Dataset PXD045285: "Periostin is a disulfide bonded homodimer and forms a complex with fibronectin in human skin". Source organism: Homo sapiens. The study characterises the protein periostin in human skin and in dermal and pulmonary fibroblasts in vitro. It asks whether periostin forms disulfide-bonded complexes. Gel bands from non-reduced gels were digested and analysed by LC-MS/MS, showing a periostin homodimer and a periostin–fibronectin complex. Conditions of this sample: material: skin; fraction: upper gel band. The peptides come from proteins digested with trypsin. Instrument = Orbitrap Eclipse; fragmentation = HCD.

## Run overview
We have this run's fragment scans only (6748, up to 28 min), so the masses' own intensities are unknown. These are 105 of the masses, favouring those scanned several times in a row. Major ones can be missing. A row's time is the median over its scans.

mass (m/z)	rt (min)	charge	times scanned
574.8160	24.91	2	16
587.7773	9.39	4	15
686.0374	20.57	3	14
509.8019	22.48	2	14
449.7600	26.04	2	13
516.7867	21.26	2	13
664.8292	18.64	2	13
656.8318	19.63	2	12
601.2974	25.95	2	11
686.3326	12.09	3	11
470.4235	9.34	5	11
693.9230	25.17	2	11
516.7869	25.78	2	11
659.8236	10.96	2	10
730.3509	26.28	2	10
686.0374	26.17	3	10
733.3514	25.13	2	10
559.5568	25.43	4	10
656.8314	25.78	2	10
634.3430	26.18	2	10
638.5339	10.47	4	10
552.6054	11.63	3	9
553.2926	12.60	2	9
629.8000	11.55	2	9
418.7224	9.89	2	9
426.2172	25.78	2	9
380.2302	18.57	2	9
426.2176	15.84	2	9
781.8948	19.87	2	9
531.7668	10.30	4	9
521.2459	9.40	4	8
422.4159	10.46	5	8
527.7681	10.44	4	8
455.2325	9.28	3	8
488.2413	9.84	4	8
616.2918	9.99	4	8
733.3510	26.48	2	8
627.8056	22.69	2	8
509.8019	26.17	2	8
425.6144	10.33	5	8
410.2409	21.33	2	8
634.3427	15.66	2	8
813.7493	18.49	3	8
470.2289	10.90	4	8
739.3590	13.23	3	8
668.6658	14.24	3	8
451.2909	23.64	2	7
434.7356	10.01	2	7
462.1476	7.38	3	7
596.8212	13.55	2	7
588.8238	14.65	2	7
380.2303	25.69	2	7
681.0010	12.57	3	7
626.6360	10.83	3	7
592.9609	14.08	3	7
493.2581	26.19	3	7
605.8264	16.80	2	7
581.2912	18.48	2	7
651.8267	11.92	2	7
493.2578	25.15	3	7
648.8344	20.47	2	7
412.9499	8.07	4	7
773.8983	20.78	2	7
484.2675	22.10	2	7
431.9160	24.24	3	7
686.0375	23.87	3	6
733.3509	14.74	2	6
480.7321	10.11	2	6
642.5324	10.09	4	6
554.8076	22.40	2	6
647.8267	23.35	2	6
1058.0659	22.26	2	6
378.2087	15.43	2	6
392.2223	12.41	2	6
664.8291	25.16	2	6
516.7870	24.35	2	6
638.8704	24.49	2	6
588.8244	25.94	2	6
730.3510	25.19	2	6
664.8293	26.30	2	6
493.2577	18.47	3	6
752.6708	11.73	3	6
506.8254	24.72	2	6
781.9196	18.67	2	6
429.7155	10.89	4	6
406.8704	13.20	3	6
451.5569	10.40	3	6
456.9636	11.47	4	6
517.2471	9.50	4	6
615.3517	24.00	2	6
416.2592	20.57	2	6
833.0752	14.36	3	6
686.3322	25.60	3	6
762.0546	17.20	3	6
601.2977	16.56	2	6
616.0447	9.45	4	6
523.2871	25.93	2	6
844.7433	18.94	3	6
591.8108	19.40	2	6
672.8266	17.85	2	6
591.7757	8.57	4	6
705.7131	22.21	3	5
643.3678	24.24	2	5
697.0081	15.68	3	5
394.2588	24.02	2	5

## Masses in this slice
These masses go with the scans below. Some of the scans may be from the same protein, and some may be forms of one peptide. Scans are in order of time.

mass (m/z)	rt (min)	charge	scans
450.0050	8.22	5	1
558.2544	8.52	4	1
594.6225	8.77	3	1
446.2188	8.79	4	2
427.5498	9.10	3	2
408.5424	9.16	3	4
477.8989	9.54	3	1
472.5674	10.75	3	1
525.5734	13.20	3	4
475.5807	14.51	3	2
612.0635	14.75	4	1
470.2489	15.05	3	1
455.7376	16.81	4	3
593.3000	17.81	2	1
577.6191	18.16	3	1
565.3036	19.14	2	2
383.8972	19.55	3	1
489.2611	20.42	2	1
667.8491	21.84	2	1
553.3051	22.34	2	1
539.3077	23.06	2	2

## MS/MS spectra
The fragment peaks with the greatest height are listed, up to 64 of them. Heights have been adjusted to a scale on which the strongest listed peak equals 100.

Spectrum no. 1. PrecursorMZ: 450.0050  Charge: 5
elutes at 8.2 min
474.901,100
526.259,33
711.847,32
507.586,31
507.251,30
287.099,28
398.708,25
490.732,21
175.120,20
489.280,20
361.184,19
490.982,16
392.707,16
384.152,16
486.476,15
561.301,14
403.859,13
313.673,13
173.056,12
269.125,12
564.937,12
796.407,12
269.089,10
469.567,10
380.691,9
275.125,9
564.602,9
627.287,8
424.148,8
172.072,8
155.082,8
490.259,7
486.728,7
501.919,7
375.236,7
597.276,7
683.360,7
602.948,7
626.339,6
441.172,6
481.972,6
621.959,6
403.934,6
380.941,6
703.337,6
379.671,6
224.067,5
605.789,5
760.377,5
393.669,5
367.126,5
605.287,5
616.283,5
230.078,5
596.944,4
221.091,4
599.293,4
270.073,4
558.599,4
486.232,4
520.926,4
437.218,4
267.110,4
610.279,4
Peaks accounted for: y13 3+ (474.901) | y15 3+ (526.259) | y13 2+ (711.847) | y14 3+ M+1 (507.586) | y14 3+ (507.251) | b3 (287.099) | y7 2+ (398.708) | y1 (175.120) | y4 (489.280) | y3 (361.184) | b4 (384.152) | y5 2+ (313.673) | b2 (173.056) | int(GNP) (269.125) | y16 3+ M+1 (564.937) | y7 (796.407) | b3-H2O (269.089) | y16 3+ (564.602) | int(P[Oxidation]GRDGQ) (627.287) | b5-NH3 (424.148) | int(GN) (172.072) | int(PG) (155.082) | y6 (683.360) | y5 (626.339) | b5 (441.172) | y13-NH3 2+ (703.337) | y14 2+ (760.377) | b4-NH3 (367.126) | int(ND) (230.078) | b3-NH3 (270.073) | y12 3+ (437.218)
Proposed sequence: DGNPGNDGPP[Oxidation]GRDGQP[Oxidation]GHKGER
Match confidence: 80%
Other possibilities: none of these [20%]

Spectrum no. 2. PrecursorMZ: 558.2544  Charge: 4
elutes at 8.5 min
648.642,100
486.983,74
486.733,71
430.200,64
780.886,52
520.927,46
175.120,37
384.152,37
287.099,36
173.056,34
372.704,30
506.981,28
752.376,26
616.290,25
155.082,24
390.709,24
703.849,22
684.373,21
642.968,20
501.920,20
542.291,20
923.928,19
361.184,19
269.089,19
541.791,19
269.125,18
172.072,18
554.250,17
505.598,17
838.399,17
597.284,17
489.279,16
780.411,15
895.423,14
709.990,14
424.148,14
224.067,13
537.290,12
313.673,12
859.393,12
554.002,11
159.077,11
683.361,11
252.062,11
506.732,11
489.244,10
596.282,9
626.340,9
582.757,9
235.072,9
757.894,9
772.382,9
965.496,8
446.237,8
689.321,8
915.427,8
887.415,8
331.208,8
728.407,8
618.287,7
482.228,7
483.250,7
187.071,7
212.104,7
Peaks accounted for: y19 3+ (648.642) | y19 4+ M+1 (486.983) | y19 4+ (486.733) | y15 2+ (780.886) | y15 3+ (520.927) | y1 (175.120) | b4 (384.152) | b3 (287.099) | b2 (173.056) | y14 2+ (752.376) | y18 3+ (616.290) | int(PG) (155.082) | y7 2+ (390.709) | y13 2+ (703.849) | y14 3+ (501.920) | y18 2+ (923.928) | y3 (361.184) | b3-H2O (269.089) | int(GNP) (269.125) | int(GN) (172.072) | prec-NH3 4+ M+1 (554.250) | y16 2+ (838.399) | y17 3+ (597.284) | y4 (489.279) | y7 (780.411) | y17 2+ (895.423) | b5-NH3 (424.148) | y5 2+ (313.673) | prec-NH3 4+ (554.002) | int(GE-CO) (159.077) | y6 (683.361) | int(PP[Oxidation]GRDG) (596.282) | y5 (626.340) | y9 (965.496) | y18-NH3 2+ (915.427) | y9 2+ (483.250) | int(GE) (187.071) | int(NP) (212.104)
Proposed sequence: DGNPGNDGPP[Oxidation]GRDGQPGHKGER
Match confidence: 70%
Other possibilities: none of these [30%]

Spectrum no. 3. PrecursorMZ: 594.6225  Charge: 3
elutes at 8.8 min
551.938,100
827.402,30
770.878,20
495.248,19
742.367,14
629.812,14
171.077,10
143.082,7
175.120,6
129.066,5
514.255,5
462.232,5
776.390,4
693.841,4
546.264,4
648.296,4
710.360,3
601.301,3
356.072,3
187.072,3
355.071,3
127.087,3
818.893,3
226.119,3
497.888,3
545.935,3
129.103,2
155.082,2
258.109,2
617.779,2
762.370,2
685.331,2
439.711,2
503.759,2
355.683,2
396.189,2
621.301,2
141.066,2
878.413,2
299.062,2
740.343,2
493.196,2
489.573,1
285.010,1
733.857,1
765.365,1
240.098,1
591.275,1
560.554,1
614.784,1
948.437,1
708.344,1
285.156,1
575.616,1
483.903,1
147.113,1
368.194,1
Peaks accounted for: y16 3+ (551.938) | y16 2+ (827.402) | y15 2+ (770.878) | y14 2+ (742.367) | y12 2+ (629.812) | y1 (175.120) | b2 (129.066) | y15 3+ (514.255) | y4 (462.232) | y7 (776.390) | y13 2+ (693.841) | y6 (648.296) | y11 2+ (601.301) | y16-NH3 2+ (818.893) | y15-NH3 2+ (762.370) | y13-NH3 2+ (685.331) | b5 (396.189) | y12-NH3 2+ (621.301) | y14-NH3 2+ (733.857) | y5 (591.275) | y9 (948.437) | y17 3+ (575.616) | a5 (368.194)
Proposed sequence: GAP[Oxidation]GPQGPRGDKGETGER
Match confidence: 75%
Other possibilities: none of these [25%]

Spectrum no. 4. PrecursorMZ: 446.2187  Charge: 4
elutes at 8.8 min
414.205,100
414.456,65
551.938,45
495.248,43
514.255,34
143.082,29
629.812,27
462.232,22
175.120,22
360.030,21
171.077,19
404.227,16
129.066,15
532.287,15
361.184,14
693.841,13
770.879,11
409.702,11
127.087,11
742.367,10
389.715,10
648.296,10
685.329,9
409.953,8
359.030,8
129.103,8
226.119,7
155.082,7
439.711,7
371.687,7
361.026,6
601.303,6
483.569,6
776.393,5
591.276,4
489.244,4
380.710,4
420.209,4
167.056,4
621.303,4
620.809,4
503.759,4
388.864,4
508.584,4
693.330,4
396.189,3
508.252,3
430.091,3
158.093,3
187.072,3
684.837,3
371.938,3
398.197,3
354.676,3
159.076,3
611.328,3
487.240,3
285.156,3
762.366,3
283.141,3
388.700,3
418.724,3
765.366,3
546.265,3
Peaks accounted for: y16 4+ (414.205) | y16 4+ M+1 (414.456) | y16 3+ (551.938) | y14 3+ (495.248) | y15 3+ (514.255) | int(P[Oxidation]G-CO) (143.082) | y12 2+ (629.812) | y4 (462.232) | y1 (175.120) | int(P[Oxidation]G) (171.077) | b2 (129.066) | y3 (361.184) | y13 2+ (693.841) | y15 2+ (770.879) | int(GP-CO) (127.087) | y14 2+ (742.367) | y6 (648.296) | y13-NH3 2+ (685.329) | int(PQ) (226.119) | int(GP) (155.082) | y11 2+ (601.303) | y7 (776.393) | y5 (591.276) | y12 3+ (420.209) | y12-NH3 2+ (621.303) | y12-H2O 2+ (620.809) | b5 (396.189) | y1-NH3 (158.093) | int(GE) (187.072) | y13-H2O 2+ (684.837) | int(TG) (159.076) | int(PRGDKG) (611.328) | y15-NH3 2+ (762.366) | int(GPQ) (283.141) | y7 2+ (388.700)
Proposed sequence: GAP[Oxidation]GPQGPRGDKGETGER
Match confidence: 85%
Other possibilities: none of these [15%]

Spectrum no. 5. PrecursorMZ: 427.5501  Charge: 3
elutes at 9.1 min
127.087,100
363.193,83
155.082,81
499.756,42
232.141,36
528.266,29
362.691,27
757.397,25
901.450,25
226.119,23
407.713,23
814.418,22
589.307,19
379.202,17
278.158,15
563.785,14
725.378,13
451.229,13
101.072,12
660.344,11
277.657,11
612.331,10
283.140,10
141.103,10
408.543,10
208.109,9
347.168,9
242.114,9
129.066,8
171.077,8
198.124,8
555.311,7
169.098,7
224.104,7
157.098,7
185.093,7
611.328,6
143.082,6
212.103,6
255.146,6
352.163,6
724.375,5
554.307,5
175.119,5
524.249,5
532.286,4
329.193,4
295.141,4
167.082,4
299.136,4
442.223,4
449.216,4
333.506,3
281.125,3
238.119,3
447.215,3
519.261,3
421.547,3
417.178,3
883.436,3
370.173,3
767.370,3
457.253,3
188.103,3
Peaks accounted for: a2 (127.087) | b2 (155.082) | y10 2+ (499.756) | y2 (232.141) | y11 2+ (528.266) | y7 (757.397) | y9 (901.450) | b3 (226.119) | y8 2+ (407.713) | y8 (814.418) | y5 (589.307) | y7 2+ (379.202) | y12 2+ (563.785) | y9 2+ (451.229) | int(AG-CO) (101.072) | y6 (660.344) | b4 (283.140) | int(PA-CO) (141.103) | y13 3+ (408.543) | b3-H2O (208.109) | y3 (347.168) | int(GPS) (242.114) | int(AG) (129.066) | a3 (198.124) | int(PA) (169.098) | int(GPS-H2O) (224.104) | int(PS-CO) (157.098) | int(PS) (185.093) | a4 (255.146) | y1 (175.119) | b7 (524.249) | y4 (532.286) | int(PS-H2O) (167.082) | int(GPSG) (299.136) | y9-H2O 2+ (442.223) | b6-H2O (449.216) | y11-H2O 2+ (519.261) | prec-H2O 3+ (421.547) | y9-H2O (883.436)
Proposed sequence: GPAGPSGPAGK[Carbamidomethyl]DGR
Match confidence: 90%

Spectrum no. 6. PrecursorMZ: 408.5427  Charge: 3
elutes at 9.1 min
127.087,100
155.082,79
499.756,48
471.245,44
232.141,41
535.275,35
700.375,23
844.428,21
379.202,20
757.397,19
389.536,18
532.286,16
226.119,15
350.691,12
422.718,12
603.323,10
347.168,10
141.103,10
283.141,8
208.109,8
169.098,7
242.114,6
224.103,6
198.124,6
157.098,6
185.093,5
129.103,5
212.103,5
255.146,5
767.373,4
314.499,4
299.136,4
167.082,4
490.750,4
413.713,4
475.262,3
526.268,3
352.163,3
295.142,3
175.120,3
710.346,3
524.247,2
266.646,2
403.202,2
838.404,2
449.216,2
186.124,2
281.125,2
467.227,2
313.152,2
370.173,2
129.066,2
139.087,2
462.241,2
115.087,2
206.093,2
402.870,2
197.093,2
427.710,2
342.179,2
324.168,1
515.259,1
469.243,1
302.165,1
Relative to scan 5, this peptide measures about 57.02 Da lighter. The peaks in common include that scan's b2, b3, b4, b7, y1, y2 and y3. Shifted by that mass, divided by the ion's charge: scan 5's y4 to 475.262, y5 to 532.286, y6 to 603.323, y7 to 700.375, y7 2+ to 350.691.
Peaks accounted for: a2 (127.087) | b2 (155.082) | y11 2+ (499.756) | y10 2+ (471.245) | y2 (232.141) | y12 2+ (535.275) | y7 (700.375) | y9 (844.428) | y8 2+ (379.202) | y8 (757.397) | y13 3+ (389.536) | y5 (532.286) | b3 (226.119) | y7 2+ (350.691) | y9 2+ (422.718) | y6 (603.323) | y3 (347.168) | int(PA-CO) (141.103) | b4 (283.141) | b3-H2O (208.109) | int(PA) (169.098) | int(GPS) (242.114) | int(GPS-H2O) (224.103) | a3 (198.124) | int(PS-CO) (157.098) | int(PS) (185.093) | a4 (255.146) | int(GPSG) (299.136) | int(PS-H2O) (167.082) | y11-H2O 2+ (490.750) | y9-H2O 2+ (413.713) | y4 (475.262) | y12-H2O 2+ (526.268) | y1 (175.120) | b7 (524.247) | y5 2+ (266.646) | prec-NH3 3+ M+1 (403.202) | b6-H2O (449.216) | int(GK) (186.124) | b6 (467.227) | int(AGPS) (313.152) | int(AG) (129.066) | y10-H2O 2+ (462.241) | prec-NH3 3+ (402.870) | y7-NH3 2+ (342.179) | y5-NH3 (515.259) | int(PAGKD) (469.243) | y6 2+ (302.165)
Proposed sequence: GPAGPSGPAGKDGR
Match confidence: 99%

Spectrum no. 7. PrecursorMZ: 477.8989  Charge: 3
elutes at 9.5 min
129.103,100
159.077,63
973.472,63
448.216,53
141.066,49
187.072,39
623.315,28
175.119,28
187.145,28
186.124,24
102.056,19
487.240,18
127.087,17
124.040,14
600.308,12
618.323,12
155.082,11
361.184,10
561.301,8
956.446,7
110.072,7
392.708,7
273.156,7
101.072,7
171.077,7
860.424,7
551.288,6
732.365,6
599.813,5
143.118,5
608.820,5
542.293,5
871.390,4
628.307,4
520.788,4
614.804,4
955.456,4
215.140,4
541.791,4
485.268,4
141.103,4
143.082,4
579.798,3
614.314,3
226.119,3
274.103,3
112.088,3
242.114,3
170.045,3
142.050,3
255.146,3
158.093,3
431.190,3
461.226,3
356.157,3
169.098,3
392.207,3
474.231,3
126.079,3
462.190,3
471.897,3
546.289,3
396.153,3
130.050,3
Peaks accounted for: a2 (159.077) | y10 (973.472) | y4 (448.216) | b2 (187.072) | y13 2+ (623.315) | y1 (175.119) | int(GK) (186.124) | immonium E (102.056) | y10 2+ (487.240) | y6-H2O (600.308) | y6 (618.323) | y3 (361.184) | y5 (561.301) | y10-NH3 (956.446) | int(SGK) (273.156) | int(P[Oxidation]G) (171.077) | y9 (860.424) | y11 2+ (551.288) | y7 (732.365) | b10 (871.390) | y13-NH3 2+ (614.804) | y10-H2O (955.456) | int(P[Oxidation]G-CO) (143.082) | y12 2+ (579.798) | y13-H2O 2+ (614.314) | b3 (274.103) | immonium R-NH3 (112.088) | int(P[Oxidation]GA) (242.114) | int(SGK-H2O) (255.146) | y1-NH3 (158.093) | y4-NH3 (431.190) | int(P[Oxidation]GAN) (356.157) | prec-H2O 3+ (471.897)
Proposed sequence: GESGKP[Oxidation]GANGLSGER
Match confidence: 90%

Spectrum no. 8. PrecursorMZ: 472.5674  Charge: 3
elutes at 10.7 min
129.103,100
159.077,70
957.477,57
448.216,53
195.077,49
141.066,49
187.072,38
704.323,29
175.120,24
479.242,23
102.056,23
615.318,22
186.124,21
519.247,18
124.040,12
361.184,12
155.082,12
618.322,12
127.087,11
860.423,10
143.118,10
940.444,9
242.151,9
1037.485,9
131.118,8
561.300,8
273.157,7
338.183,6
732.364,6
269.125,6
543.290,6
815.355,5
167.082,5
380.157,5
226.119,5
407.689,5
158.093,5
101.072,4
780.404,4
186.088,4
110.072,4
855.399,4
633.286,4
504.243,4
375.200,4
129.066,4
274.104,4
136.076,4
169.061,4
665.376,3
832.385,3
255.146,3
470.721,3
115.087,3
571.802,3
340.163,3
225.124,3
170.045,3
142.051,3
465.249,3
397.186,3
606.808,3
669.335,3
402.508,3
Relative to scan 7, this peptide measures about 15.99 Da lighter. Shared peaks include scan 7's b3, y1, y3, y4, y5, y6, y7 and y9. Shifted by that mass, divided by the ion's charge: that scan's b10 to 855.399, y10 to 957.477, y10 2+ to 479.242, y11 2+ to 543.290, y12 2+ to 571.802.
Peaks accounted for: a2 (159.077) | y10 (957.477) | y4 (448.216) | b2 (187.072) | y1 (175.120) | y10 2+ (479.242) | immonium E (102.056) | y13 2+ (615.318) | int(GK) (186.124) | y3 (361.184) | int(PG) (155.082) | y6 (618.322) | int(PG-CO) (127.087) | y9 (860.423) | y10-NH3 (940.444) | y5 (561.300) | int(SGK) (273.157) | y7 (732.364) | y11 2+ (543.290) | int(PGA) (226.119) | y1-NH3 (158.093) | int(GA-CO) (101.072) | int(AN) (186.088) | b10 (855.399) | int(GA) (129.066) | b3 (274.104) | b2-H2O (169.061) | int(SGK-H2O) (255.146) | y12 2+ (571.802) | int(PGAN) (340.163) | int(PGANG) (397.186) | y13-NH3 2+ (606.808)
Proposed sequence: GESGKPGANGLSGER
Match confidence: 99%

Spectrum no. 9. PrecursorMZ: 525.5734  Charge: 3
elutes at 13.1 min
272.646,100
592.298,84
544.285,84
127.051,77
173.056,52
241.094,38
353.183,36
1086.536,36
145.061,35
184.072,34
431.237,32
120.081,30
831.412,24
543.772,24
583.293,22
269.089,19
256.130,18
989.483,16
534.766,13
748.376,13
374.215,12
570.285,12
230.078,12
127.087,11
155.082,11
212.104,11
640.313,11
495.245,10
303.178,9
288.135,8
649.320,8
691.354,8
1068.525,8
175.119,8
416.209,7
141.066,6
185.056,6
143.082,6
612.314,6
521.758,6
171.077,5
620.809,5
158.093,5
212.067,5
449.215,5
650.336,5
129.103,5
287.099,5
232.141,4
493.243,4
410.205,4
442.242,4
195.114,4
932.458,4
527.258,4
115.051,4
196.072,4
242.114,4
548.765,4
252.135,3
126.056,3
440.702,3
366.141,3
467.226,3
Peaks accounted for: y6 2+ (272.646) | y6 (544.285) | y5 (431.237) | immonium F (120.081) | y9-H2O (831.412) | b3-H2O (269.089) | y8 (748.376) | y4 (374.215) | b2 (230.078) | int(GGP) (212.104) | y3 (303.178) | y7 (691.354) | y1 (175.119) | y9-H2O 2+ (416.209) | y1-NH3 (158.093) | b2-H2O (212.067) | y15 3+ (449.215) | b3 (287.099) | y2 (232.141) | y6-NH3 (527.258) | b1 (115.051) | int(P[Oxidation]GA) (242.114) | int(GPP) (252.135)
Proposed sequence: [Carbamidomethyl]-GDGGPPGMTGFP[Oxidation]GAAGR
Match confidence: 75%
Other possibilities: none of these [25%]

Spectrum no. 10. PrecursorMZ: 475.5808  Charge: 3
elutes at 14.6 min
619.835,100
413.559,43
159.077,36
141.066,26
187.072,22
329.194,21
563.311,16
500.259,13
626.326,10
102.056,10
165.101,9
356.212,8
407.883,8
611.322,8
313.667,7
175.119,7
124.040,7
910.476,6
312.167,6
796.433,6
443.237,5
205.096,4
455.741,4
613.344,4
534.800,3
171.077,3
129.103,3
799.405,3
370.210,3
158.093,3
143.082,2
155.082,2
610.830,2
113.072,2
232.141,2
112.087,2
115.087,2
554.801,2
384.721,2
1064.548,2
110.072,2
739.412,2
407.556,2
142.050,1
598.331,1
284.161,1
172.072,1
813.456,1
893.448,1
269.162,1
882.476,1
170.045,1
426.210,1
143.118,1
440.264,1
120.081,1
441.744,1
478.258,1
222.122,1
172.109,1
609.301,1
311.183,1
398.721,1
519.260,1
Peaks accounted for: y12 2+ (619.835) | y12 3+ (413.559) | a2 (159.077) | b2 (187.072) | y3 (329.194) | y11 2+ (563.311) | y5 (500.259) | b6 (626.326) | immonium E (102.056) | y3 2+ (165.101) | y12-NH3 2+ (611.322) | b6 2+ (313.667) | y1 (175.119) | y3-NH3 (312.167) | y4 (443.237) | y6 (613.344) | y10 2+ (534.800) | int(P[Oxidation]G) (171.077) | y8 (799.405) | y1-NH3 (158.093) | int(P[Oxidation]G-CO) (143.082) | int(PG) (155.082) | y12-H2O 2+ (610.830) | y2 (232.141) | immonium R-NH3 (112.087) | y11-NH3 2+ (554.801) | a6 (598.331) | int(P[Oxidation]GL) (284.161) | int(GN) (172.072) | y4-NH3 (426.210) | int(P[Oxidation]GLR) (440.264) | y9 2+ (478.258) | y4 2+ (222.122) | b6-NH3 (609.301) | y3-H2O (311.183)
Proposed sequence: GEP[Oxidation]GLRGEIGNPGR
Match confidence: 90%

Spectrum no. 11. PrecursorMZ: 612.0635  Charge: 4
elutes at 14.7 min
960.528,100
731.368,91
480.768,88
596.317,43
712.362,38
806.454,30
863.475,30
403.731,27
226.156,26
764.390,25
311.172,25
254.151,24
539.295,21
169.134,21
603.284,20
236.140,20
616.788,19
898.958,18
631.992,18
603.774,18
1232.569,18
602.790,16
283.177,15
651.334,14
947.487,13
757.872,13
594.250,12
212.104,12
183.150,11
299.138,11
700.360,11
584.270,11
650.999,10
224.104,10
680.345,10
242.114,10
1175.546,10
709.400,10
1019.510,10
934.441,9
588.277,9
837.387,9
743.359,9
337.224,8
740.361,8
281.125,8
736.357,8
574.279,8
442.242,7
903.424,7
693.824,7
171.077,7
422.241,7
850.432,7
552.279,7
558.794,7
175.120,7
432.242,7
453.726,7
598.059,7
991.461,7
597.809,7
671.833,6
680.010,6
Peaks accounted for: y10 (960.528) | y24 3+ (731.368) | y10 2+ (480.768) | y6 (596.317) | y23 3+ (712.362) | y8 (806.454) | y9 (863.475) | y8 2+ (403.731) | a3 (226.156) | y25 3+ (764.390) | b4 (311.172) | b3 (254.151) | y5 (539.295) | b3-H2O (236.140) | y19 2+ (898.958) | y20 3+ (631.992) | a4 (283.177) | y21 3+ M+1 (651.334) | y20 2+ (947.487) | y16 2+ (757.872) | int(GPSG) (299.138) | y15 2+ (700.360) | y21 3+ (650.999) | int(GPS-H2O) (224.104) | y22 3+ M+1 (680.345) | int(GPS) (242.114) | y7 (709.400) | y22 2+ (1019.510) | b17 2+ (743.359) | y4 (442.242) | int(P[Oxidation]G) (171.077) | int(PGPIG) (422.241) | y18 2+ (850.432) | b7 (552.279) | y1 (175.120) | y9 2+ (432.242) | y26 4+ M+1 (598.059) | y26 4+ (597.809) | y22 3+ (680.010)
Proposed sequence: GPVGPSGPPGKDGTSGHPGPIGPP[Oxidation]GPR
Match confidence: 70%
Other possibilities: none of these [30%]

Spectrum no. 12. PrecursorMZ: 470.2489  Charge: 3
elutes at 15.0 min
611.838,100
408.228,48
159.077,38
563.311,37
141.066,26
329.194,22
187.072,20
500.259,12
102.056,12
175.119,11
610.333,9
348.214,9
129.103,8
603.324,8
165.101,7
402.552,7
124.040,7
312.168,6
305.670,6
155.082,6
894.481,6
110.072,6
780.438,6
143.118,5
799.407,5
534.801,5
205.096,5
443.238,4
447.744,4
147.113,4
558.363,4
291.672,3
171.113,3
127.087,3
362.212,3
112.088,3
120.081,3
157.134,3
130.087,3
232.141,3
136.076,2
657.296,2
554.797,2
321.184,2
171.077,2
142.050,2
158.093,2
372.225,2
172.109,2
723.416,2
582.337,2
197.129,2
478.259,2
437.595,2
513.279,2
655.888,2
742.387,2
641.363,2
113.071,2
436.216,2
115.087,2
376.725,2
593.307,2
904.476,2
Against scan 10, this peptide measures about 16.00 Da lighter. Recurring here: that scan's y3, y3 2+, y4, y5, y8, y9 2+, y10 2+ and y11 2+. Shifted by that mass, divided by the ion's charge: scan 10's b6 to 610.333, b6 2+ to 305.670, y12 2+ to 611.838, y12 3+ to 408.228.
Peaks accounted for: y12 2+ (611.838) | y12 3+ (408.228) | a2 (159.077) | y11 2+ (563.311) | y3 (329.194) | b2 (187.072) | y5 (500.259) | immonium E (102.056) | y1 (175.119) | b6 (610.333) | y12-NH3 2+ (603.324) | y3 2+ (165.101) | y3-NH3 (312.168) | b6 2+ (305.670) | int(PG) (155.082) | int(GL-CO) (143.118) | y8 (799.407) | y10 2+ (534.801) | y4 (443.238) | int(GL) (171.113) | int(PG-CO) (127.087) | immonium R-NH3 (112.088) | y2 (232.141) | y11-NH3 2+ (554.797) | y1-NH3 (158.093) | a6 (582.337) | y9 2+ (478.259) | y7 (742.387) | b5-H2O (436.216) | b6-NH3 (593.307)
Proposed sequence: GEPGLRGEIGNPGR
Match confidence: 99%

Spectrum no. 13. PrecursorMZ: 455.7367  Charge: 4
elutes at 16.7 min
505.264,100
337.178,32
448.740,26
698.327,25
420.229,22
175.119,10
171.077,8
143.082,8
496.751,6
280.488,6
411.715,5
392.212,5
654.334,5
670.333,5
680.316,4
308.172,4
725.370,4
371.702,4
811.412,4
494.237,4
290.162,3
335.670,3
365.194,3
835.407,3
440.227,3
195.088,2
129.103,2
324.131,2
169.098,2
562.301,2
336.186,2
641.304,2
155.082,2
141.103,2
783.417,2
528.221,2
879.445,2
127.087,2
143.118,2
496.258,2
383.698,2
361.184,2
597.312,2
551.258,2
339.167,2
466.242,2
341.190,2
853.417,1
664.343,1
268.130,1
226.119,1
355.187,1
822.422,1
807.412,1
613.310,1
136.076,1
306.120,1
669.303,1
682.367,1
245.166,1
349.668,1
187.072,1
Peaks accounted for: y10 2+ (505.264) | y10 3+ (337.178) | y9 2+ (448.740) | b7 (698.327) | y8 2+ (420.229) | y1 (175.119) | int(P[Oxidation]G) (171.077) | int(P[Oxidation]G-CO) (143.082) | y10-NH3 2+ (496.751) | y8 3+ (280.488) | y8-NH3 2+ (411.715) | y6-NH3 (654.334) | a7 (670.333) | b7-H2O (680.316) | b3 (308.172) | y7-NH3 (725.370) | y7 2+ (371.702) | b8 (811.412) | b5 (494.237) | b3-H2O (290.162) | b4 (365.194) | y9-NH3 2+ (440.227) | int(HG) (195.088) | int(HGE) (324.131) | int(PA) (169.098) | y6 2+ (336.186) | b6 (641.304) | int(GP) (155.082) | int(PA-CO) (141.103) | a8 (783.417) | y9-NH3 (879.445) | int(GP-CO) (127.087) | a2 (143.118) | y10-H2O 2+ (496.258) | y3 (361.184) | y5-NH3 (597.312) | int(P[Oxidation]GPA) (339.167) | a5 (466.242) | int(P[Oxidation]GP) (268.130) | int(GPA) (226.119) | y8-NH3 (822.422) | a6 (613.310) | int(HGE-H2O) (306.120) | b7 2+ (349.668) | int(GE) (187.072)
Proposed sequence: GLHGEFGLP[Oxidation]GPAGPRGER
Match confidence: 90%

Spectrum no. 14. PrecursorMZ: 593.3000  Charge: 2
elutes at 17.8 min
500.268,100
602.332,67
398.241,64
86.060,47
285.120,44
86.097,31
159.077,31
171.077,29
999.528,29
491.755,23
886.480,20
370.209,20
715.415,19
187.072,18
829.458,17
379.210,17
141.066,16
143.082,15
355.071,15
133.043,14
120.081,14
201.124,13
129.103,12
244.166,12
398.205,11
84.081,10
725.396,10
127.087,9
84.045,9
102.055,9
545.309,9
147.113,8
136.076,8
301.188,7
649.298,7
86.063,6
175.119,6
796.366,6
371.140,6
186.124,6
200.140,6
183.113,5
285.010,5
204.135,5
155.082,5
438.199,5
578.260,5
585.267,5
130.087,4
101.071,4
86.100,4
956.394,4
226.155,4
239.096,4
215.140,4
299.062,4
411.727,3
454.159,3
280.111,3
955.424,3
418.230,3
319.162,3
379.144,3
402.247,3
Peaks accounted for: y10 2+ (500.268) | y6 (602.332) | y4 (398.241) | int(P[Oxidation]GN) (285.120) | immonium L/I (86.097) | a2 (159.077) | int(P[Oxidation]G) (171.077) | y10 (999.528) | y10-NH3 2+ (491.755) | y9 (886.480) | y7 (715.415) | b2 (187.072) | y8 (829.458) | int(P[Oxidation]G-CO) (143.082) | immonium F (120.081) | y1-H2O (129.103) | y2 (244.166) | int(P[Oxidation]GNI) (398.205) | immonium K-NH3 (84.081) | int(PG-CO) (127.087) | immonium E-H2O (84.045) | immonium E (102.055) | y5 (545.309) | y1 (147.113) | y3 (301.188) | int(PG) (155.082) | y1-NH3 (130.087) | y2-H2O (226.155) | b5-NH3 (454.159)
Proposed sequence: GEP[Oxidation]GNIGFPGPK
Match confidence: 90%

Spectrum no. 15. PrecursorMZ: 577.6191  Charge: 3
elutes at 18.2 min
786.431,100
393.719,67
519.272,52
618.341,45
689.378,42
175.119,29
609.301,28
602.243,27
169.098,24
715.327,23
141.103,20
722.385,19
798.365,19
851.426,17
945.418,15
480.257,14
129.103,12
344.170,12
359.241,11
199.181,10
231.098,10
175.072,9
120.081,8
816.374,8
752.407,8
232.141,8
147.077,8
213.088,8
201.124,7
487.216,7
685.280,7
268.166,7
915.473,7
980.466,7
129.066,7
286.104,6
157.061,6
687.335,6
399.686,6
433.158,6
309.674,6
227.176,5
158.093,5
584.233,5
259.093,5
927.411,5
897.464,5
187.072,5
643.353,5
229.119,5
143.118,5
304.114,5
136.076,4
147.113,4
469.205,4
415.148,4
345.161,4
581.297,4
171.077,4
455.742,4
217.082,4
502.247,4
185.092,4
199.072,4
Peaks accounted for: y7 (786.431) | y7 2+ (393.719) | y4 (519.272) | y5 (618.341) | y6 (689.378) | y1 (175.119) | b6 (602.243) | int(PA) (169.098) | b7 (715.327) | int(PA-CO) (141.103) | b8-H2O (798.365) | b9 (945.418) | y3 (359.241) | int(TE) (231.098) | b8 (816.374) | int(TE-H2O) (213.088) | int(DI-CO) (201.124) | b5 (487.216) | int(PAV) (268.166) | y8 (915.473) | b2 (129.066) | a7 (687.335) | b8-H2O 2+ (399.686) | y5 2+ (309.674) | y1-NH3 (158.093) | b6-H2O (584.233) | b9-H2O (927.411) | y8-H2O (897.464) | int(DI) (229.119) | b5-H2O (469.205) | int(C[Carbamidomethyl]AL) (345.161) | y4-NH3 (502.247)
Proposed sequence: AGDKDDITEPAVC[Carbamidomethyl]ALR
Match confidence: 99%

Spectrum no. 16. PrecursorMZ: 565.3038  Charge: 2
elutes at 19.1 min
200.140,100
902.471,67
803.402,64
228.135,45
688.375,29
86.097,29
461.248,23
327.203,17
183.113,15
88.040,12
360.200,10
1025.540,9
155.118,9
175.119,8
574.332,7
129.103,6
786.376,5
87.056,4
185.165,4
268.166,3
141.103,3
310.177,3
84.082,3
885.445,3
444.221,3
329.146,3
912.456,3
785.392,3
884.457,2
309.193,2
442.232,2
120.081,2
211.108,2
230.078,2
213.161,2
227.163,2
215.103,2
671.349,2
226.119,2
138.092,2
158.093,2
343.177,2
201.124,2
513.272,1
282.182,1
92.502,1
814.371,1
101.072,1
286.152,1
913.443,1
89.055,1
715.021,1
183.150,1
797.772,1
Peaks accounted for: a2 (200.140) | y8 (902.471) | y7 (803.402) | b2 (228.135) | y6 (688.375) | immonium L/I (86.097) | y4 (461.248) | b3 (327.203) | immonium D (88.040) | y3 (360.200) | y1 (175.119) | y5 (574.332) | y7-NH3 (786.376) | a1 (87.056) | int(LV-CO) (185.165) | b3-NH3 (310.177) | y8-NH3 (885.445) | y4-NH3 (444.221) | int(VDN) (329.146) | y7-H2O (785.392) | y8-H2O (884.457) | b3-H2O (309.193) | b4 (442.232) | b2-NH3 (211.108) | int(DN) (230.078) | int(LV) (213.161) | int(VD) (215.103) | y6-NH3 (671.349) | y1-NH3 (158.093) | y3-NH3 (343.177) | immonium Q (101.072) | y2-NH3 (286.152)
Proposed sequence: NLVDNITGQR
Match confidence: 99%

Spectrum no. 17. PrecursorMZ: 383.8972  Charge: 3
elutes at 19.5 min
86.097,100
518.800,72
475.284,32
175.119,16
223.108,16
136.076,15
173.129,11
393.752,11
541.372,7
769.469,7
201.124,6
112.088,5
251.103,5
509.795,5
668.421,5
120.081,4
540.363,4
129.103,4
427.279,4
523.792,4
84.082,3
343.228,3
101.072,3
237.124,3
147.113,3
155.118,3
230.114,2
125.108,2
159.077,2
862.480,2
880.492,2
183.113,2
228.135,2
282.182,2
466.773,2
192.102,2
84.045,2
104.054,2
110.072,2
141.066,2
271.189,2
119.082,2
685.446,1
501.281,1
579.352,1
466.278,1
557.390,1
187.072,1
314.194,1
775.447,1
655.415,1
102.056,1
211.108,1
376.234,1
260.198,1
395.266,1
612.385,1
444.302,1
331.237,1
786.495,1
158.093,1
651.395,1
Peaks accounted for: immonium L/I (86.097) | y8 2+ (518.800) | y7 2+ (475.284) | y1 (175.119) | int(SY-CO) (223.108) | immonium Y (136.076) | a2 (173.129) | y6 2+ (393.752) | y6-NH3 (769.469) | b2 (201.124) | immonium R-NH3 (112.088) | int(SY) (251.103) | y8-H2O 2+ (509.795) | y5-NH3 (668.421) | y4-NH3 (540.363) | y3-NH3 (427.279) | y5 2+ (343.228) | immonium Q (101.072) | int(TQ) (230.114) | b2-H2O (183.113) | y7-NH3 2+ (466.773) | immonium Q-NH3 (84.045) | y5 (685.446) | y7-H2O 2+ (466.278) | y4 (557.390) | y2-NH3 (314.194) | y3 (444.302) | y6 (786.495) | y1-NH3 (158.093)
Proposed sequence: LSYTQLLRR
Match confidence: 99%

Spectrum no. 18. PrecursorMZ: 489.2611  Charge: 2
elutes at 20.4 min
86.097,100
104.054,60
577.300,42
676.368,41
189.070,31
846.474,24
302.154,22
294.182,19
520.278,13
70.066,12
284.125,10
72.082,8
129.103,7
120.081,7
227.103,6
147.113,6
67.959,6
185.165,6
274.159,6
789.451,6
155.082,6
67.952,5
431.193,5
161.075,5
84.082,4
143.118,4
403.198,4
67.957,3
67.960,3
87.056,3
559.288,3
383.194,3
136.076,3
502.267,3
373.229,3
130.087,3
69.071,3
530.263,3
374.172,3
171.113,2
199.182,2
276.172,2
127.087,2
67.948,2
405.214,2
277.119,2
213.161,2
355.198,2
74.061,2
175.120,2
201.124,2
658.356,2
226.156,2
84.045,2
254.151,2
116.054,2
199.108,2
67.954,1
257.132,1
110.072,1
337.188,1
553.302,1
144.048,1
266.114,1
Peaks accounted for: immonium L/I (86.097) | immonium M (104.054) | y5 (577.300) | y6 (676.368) | b2 (189.070) | y8 (846.474) | b3 (302.154) | y2 (294.182) | y4 (520.278) | immonium P (70.066) | int(GPE) (284.125) | immonium V (72.082) | y1-H2O (129.103) | immonium F (120.081) | int(PE) (227.103) | y1 (147.113) | int(IV-CO) (185.165) | a3 (274.159) | y7 (789.451) | int(GP) (155.082) | int(GPEF) (431.193) | a2 (161.075) | immonium K-NH3 (84.082) | int(GI-CO) (143.118) | y5-H2O (559.288) | int(VGPE) (383.194) | y4-H2O (502.267) | y1-NH3 (130.087) | int(PEF) (374.172) | int(GI) (171.113) | y2-H2O (276.172) | int(GP-CO) (127.087) | y3-H2O (405.214) | int(EF) (277.119) | int(IV) (213.161) | y6-H2O (658.356) | immonium E-H2O (84.045) | int(VGP) (254.151) | int(PE-CO) (199.108) | int(GPE-H2O) (266.114)
Proposed sequence: MGIVGPEFK
Match confidence: 99%

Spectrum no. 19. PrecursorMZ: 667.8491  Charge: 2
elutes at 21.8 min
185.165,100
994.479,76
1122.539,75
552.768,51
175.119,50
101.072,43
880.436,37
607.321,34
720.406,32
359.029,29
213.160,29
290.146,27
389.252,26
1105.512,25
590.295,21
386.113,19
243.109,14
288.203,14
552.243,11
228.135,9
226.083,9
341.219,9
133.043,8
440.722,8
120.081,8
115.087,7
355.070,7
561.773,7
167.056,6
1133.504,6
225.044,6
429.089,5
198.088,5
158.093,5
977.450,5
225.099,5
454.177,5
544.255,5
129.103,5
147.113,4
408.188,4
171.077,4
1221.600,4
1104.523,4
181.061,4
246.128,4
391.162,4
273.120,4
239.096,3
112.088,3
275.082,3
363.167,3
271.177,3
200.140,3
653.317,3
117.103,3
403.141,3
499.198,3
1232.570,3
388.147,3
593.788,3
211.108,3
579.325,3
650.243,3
Peaks accounted for: a2 (185.165) | y7 (994.479) | y8 (1122.539) | y8-H2O 2+ (552.768) | y1 (175.119) | immonium Q (101.072) | y6 (880.436) | y4 (607.321) | y5 (720.406) | b2 (213.160) | y3 (389.252) | y8-NH3 (1105.512) | y4-NH3 (590.295) | int(QN) (243.109) | y2 (288.203) | int(VQ) (228.135) | b3 (341.219) | immonium C(cam) (133.043) | y6 2+ (440.722) | y8 2+ (561.773) | y1-NH3 (158.093) | y7-NH3 (977.450) | y9 (1221.600) | y8-H2O (1104.523) | immonium R-NH3 (112.088) | int(NC[Carbamidomethyl]) (275.082) | y2-NH3 (271.177) | int(VQ-CO) (200.140) | int(QNC[Carbamidomethyl]) (403.141)
Proposed sequence: LVQNC[Carbamidomethyl]LW[Dioxidation]TLR
Match confidence: 90%

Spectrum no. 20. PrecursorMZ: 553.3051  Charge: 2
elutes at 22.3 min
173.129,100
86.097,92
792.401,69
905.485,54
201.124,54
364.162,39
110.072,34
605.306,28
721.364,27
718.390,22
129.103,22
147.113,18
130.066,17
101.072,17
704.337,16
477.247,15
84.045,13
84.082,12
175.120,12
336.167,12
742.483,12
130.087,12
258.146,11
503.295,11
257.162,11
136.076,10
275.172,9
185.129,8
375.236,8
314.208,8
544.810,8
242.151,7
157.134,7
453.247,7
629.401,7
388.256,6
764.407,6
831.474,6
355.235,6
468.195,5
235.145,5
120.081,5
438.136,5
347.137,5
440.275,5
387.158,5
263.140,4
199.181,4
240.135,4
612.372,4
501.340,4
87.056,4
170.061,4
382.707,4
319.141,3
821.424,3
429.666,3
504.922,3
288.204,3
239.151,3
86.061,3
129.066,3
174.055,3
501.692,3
Peaks accounted for: a2 (173.129) | immonium L/I (86.097) | y6 (792.401) | y7 (905.485) | b2 (201.124) | y5 (721.364) | immonium Q (101.072) | y5-NH3 (704.337) | immonium Q-NH3 (84.045) | y1 (175.120) | y4 (503.295) | int(LA) (185.129) | y3 (375.236) | b3 (314.208) | int(LA-CO) (157.134) | y7 2+ (453.247) | int(W[Dioxidation]Q) (347.137) | int(W[Dioxidation]Q-CO) (319.141) | y2 (288.204)
Proposed sequence: SLLAW[Dioxidation]QSLR
Match confidence: 90%

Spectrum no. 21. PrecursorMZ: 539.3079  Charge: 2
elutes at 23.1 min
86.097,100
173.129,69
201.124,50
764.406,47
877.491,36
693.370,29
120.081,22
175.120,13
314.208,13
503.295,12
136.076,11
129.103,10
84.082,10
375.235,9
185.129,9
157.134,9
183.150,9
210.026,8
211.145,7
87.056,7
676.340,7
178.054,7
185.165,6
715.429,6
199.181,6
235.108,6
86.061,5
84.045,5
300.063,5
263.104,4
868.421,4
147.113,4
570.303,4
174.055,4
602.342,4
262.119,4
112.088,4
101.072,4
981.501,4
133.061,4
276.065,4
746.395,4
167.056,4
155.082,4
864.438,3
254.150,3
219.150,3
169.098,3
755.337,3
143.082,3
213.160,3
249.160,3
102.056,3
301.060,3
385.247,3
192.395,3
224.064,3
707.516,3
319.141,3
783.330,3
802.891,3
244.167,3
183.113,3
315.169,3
Compared with scan 20, this peptide measures about 27.99 Da lighter. The peaks in common include scan 20's b2, b3, y1, y3 and y4. Shifted by that mass: scan 20's y5 to 693.370, y6 to 764.406, y7 to 877.491.
Peaks accounted for: immonium L/I (86.097) | a2 (173.129) | b2 (201.124) | y6 (764.406) | y7 (877.491) | y5 (693.370) | y1 (175.120) | b3 (314.208) | y4 (503.295) | y3 (375.235) | int(LA) (185.129) | int(LA-CO) (157.134) | y5-NH3 (676.340) | immonium Q-NH3 (84.045) | int(AW[Trp->Kynurenin]) (262.119) | immonium R-NH3 (112.088) | immonium Q (101.072) | y6-H2O (746.395) | b4 (385.247) | int(W[Trp->Kynurenin]Q) (319.141) | b2-H2O (183.113)
Proposed sequence: SLLAW[Trp->Kynurenin]QSLR
Match confidence: 90%

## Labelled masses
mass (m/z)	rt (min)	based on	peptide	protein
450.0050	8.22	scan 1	DGNPGNDGPP[Oxidation]GRDGQP[Oxidation]GHKGER (uncertain)	COL1A2, if the peptide is right
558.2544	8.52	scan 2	DGNPGNDGPP[Oxidation]GRDGQPGHKGER (uncertain)	COL1A2, if the peptide is right
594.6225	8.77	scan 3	GAP[Oxidation]GPQGPRGDKGETGER (uncertain)	COL3A1, if the peptide is right
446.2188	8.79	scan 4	GAP[Oxidation]GPQGPRGDKGETGER	COL3A1
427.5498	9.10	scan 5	GPAGPSGPAGK[Carbamidomethyl]DGR	COL1A2
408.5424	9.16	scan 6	GPAGPSGPAGKDGR	COL1A2
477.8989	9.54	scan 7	GESGKP[Oxidation]GANGLSGER	COL3A1
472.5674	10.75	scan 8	GESGKPGANGLSGER	COL3A1
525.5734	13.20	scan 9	[Carbamidomethyl]-GDGGPPGMTGFP[Oxidation]GAAGR (uncertain)	COL1A2, if the peptide is right
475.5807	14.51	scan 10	GEP[Oxidation]GLRGEIGNPGR	COL1A2
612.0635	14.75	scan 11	GPVGPSGPPGKDGTSGHPGPIGPP[Oxidation]GPR (uncertain)	COL3A1, if the peptide is right
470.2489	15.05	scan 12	GEPGLRGEIGNPGR	COL1A2
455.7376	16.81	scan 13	GLHGEFGLP[Oxidation]GPAGPRGER	COL1A2
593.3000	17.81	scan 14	GEP[Oxidation]GNIGFPGPK	COL1A2
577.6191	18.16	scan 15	AGDKDDITEPAVC[Carbamidomethyl]ALR	JUP
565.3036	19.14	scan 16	NLVDNITGQR	PLEC
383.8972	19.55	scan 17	LSYTQLLRR	PLEC
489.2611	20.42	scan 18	MGIVGPEFK	PLEC
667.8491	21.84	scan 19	LVQNC[Carbamidomethyl]LW[Dioxidation]TLR	JUP (or a close relative)
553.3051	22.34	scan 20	SLLAW[Dioxidation]QSLR	PLEC
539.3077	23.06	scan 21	SLLAW[Trp->Kynurenin]QSLR	PLEC

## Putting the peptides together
- Scans 4, 7 and 8: 2 peptides of Collagen alpha-1(III) chain (COL3A1, P02461). These scans cover residues 978-992 and 1083-1100 of its 1466 residues. Scans 3 and 11 may belong here too.
- Scans 5, 6, 10, 12, 13 and 14: 4 peptides of Collagen alpha-2(I) chain (COL1A2, P08123). These scans cover residues 487-498, 574-591, 658-671 and 1054-1067 of its 1366 residues. Scans 1, 2 and 9 may belong here too.
- Scans 15 and 19: 2 peptides of Junction plakoglobin (JUP, P14923). These scans cover residues 368-377 and 445-460 of its 745 residues. 1 of the peptides could also come from a close relative.
- Scans 16, 17, 18, 20 and 21: 4 peptides of Plectin (PLEC, Q15149). These scans cover residues 1029-1037, 3992-4000, 4130-4138 and 4438-4447 of its 4684 residues.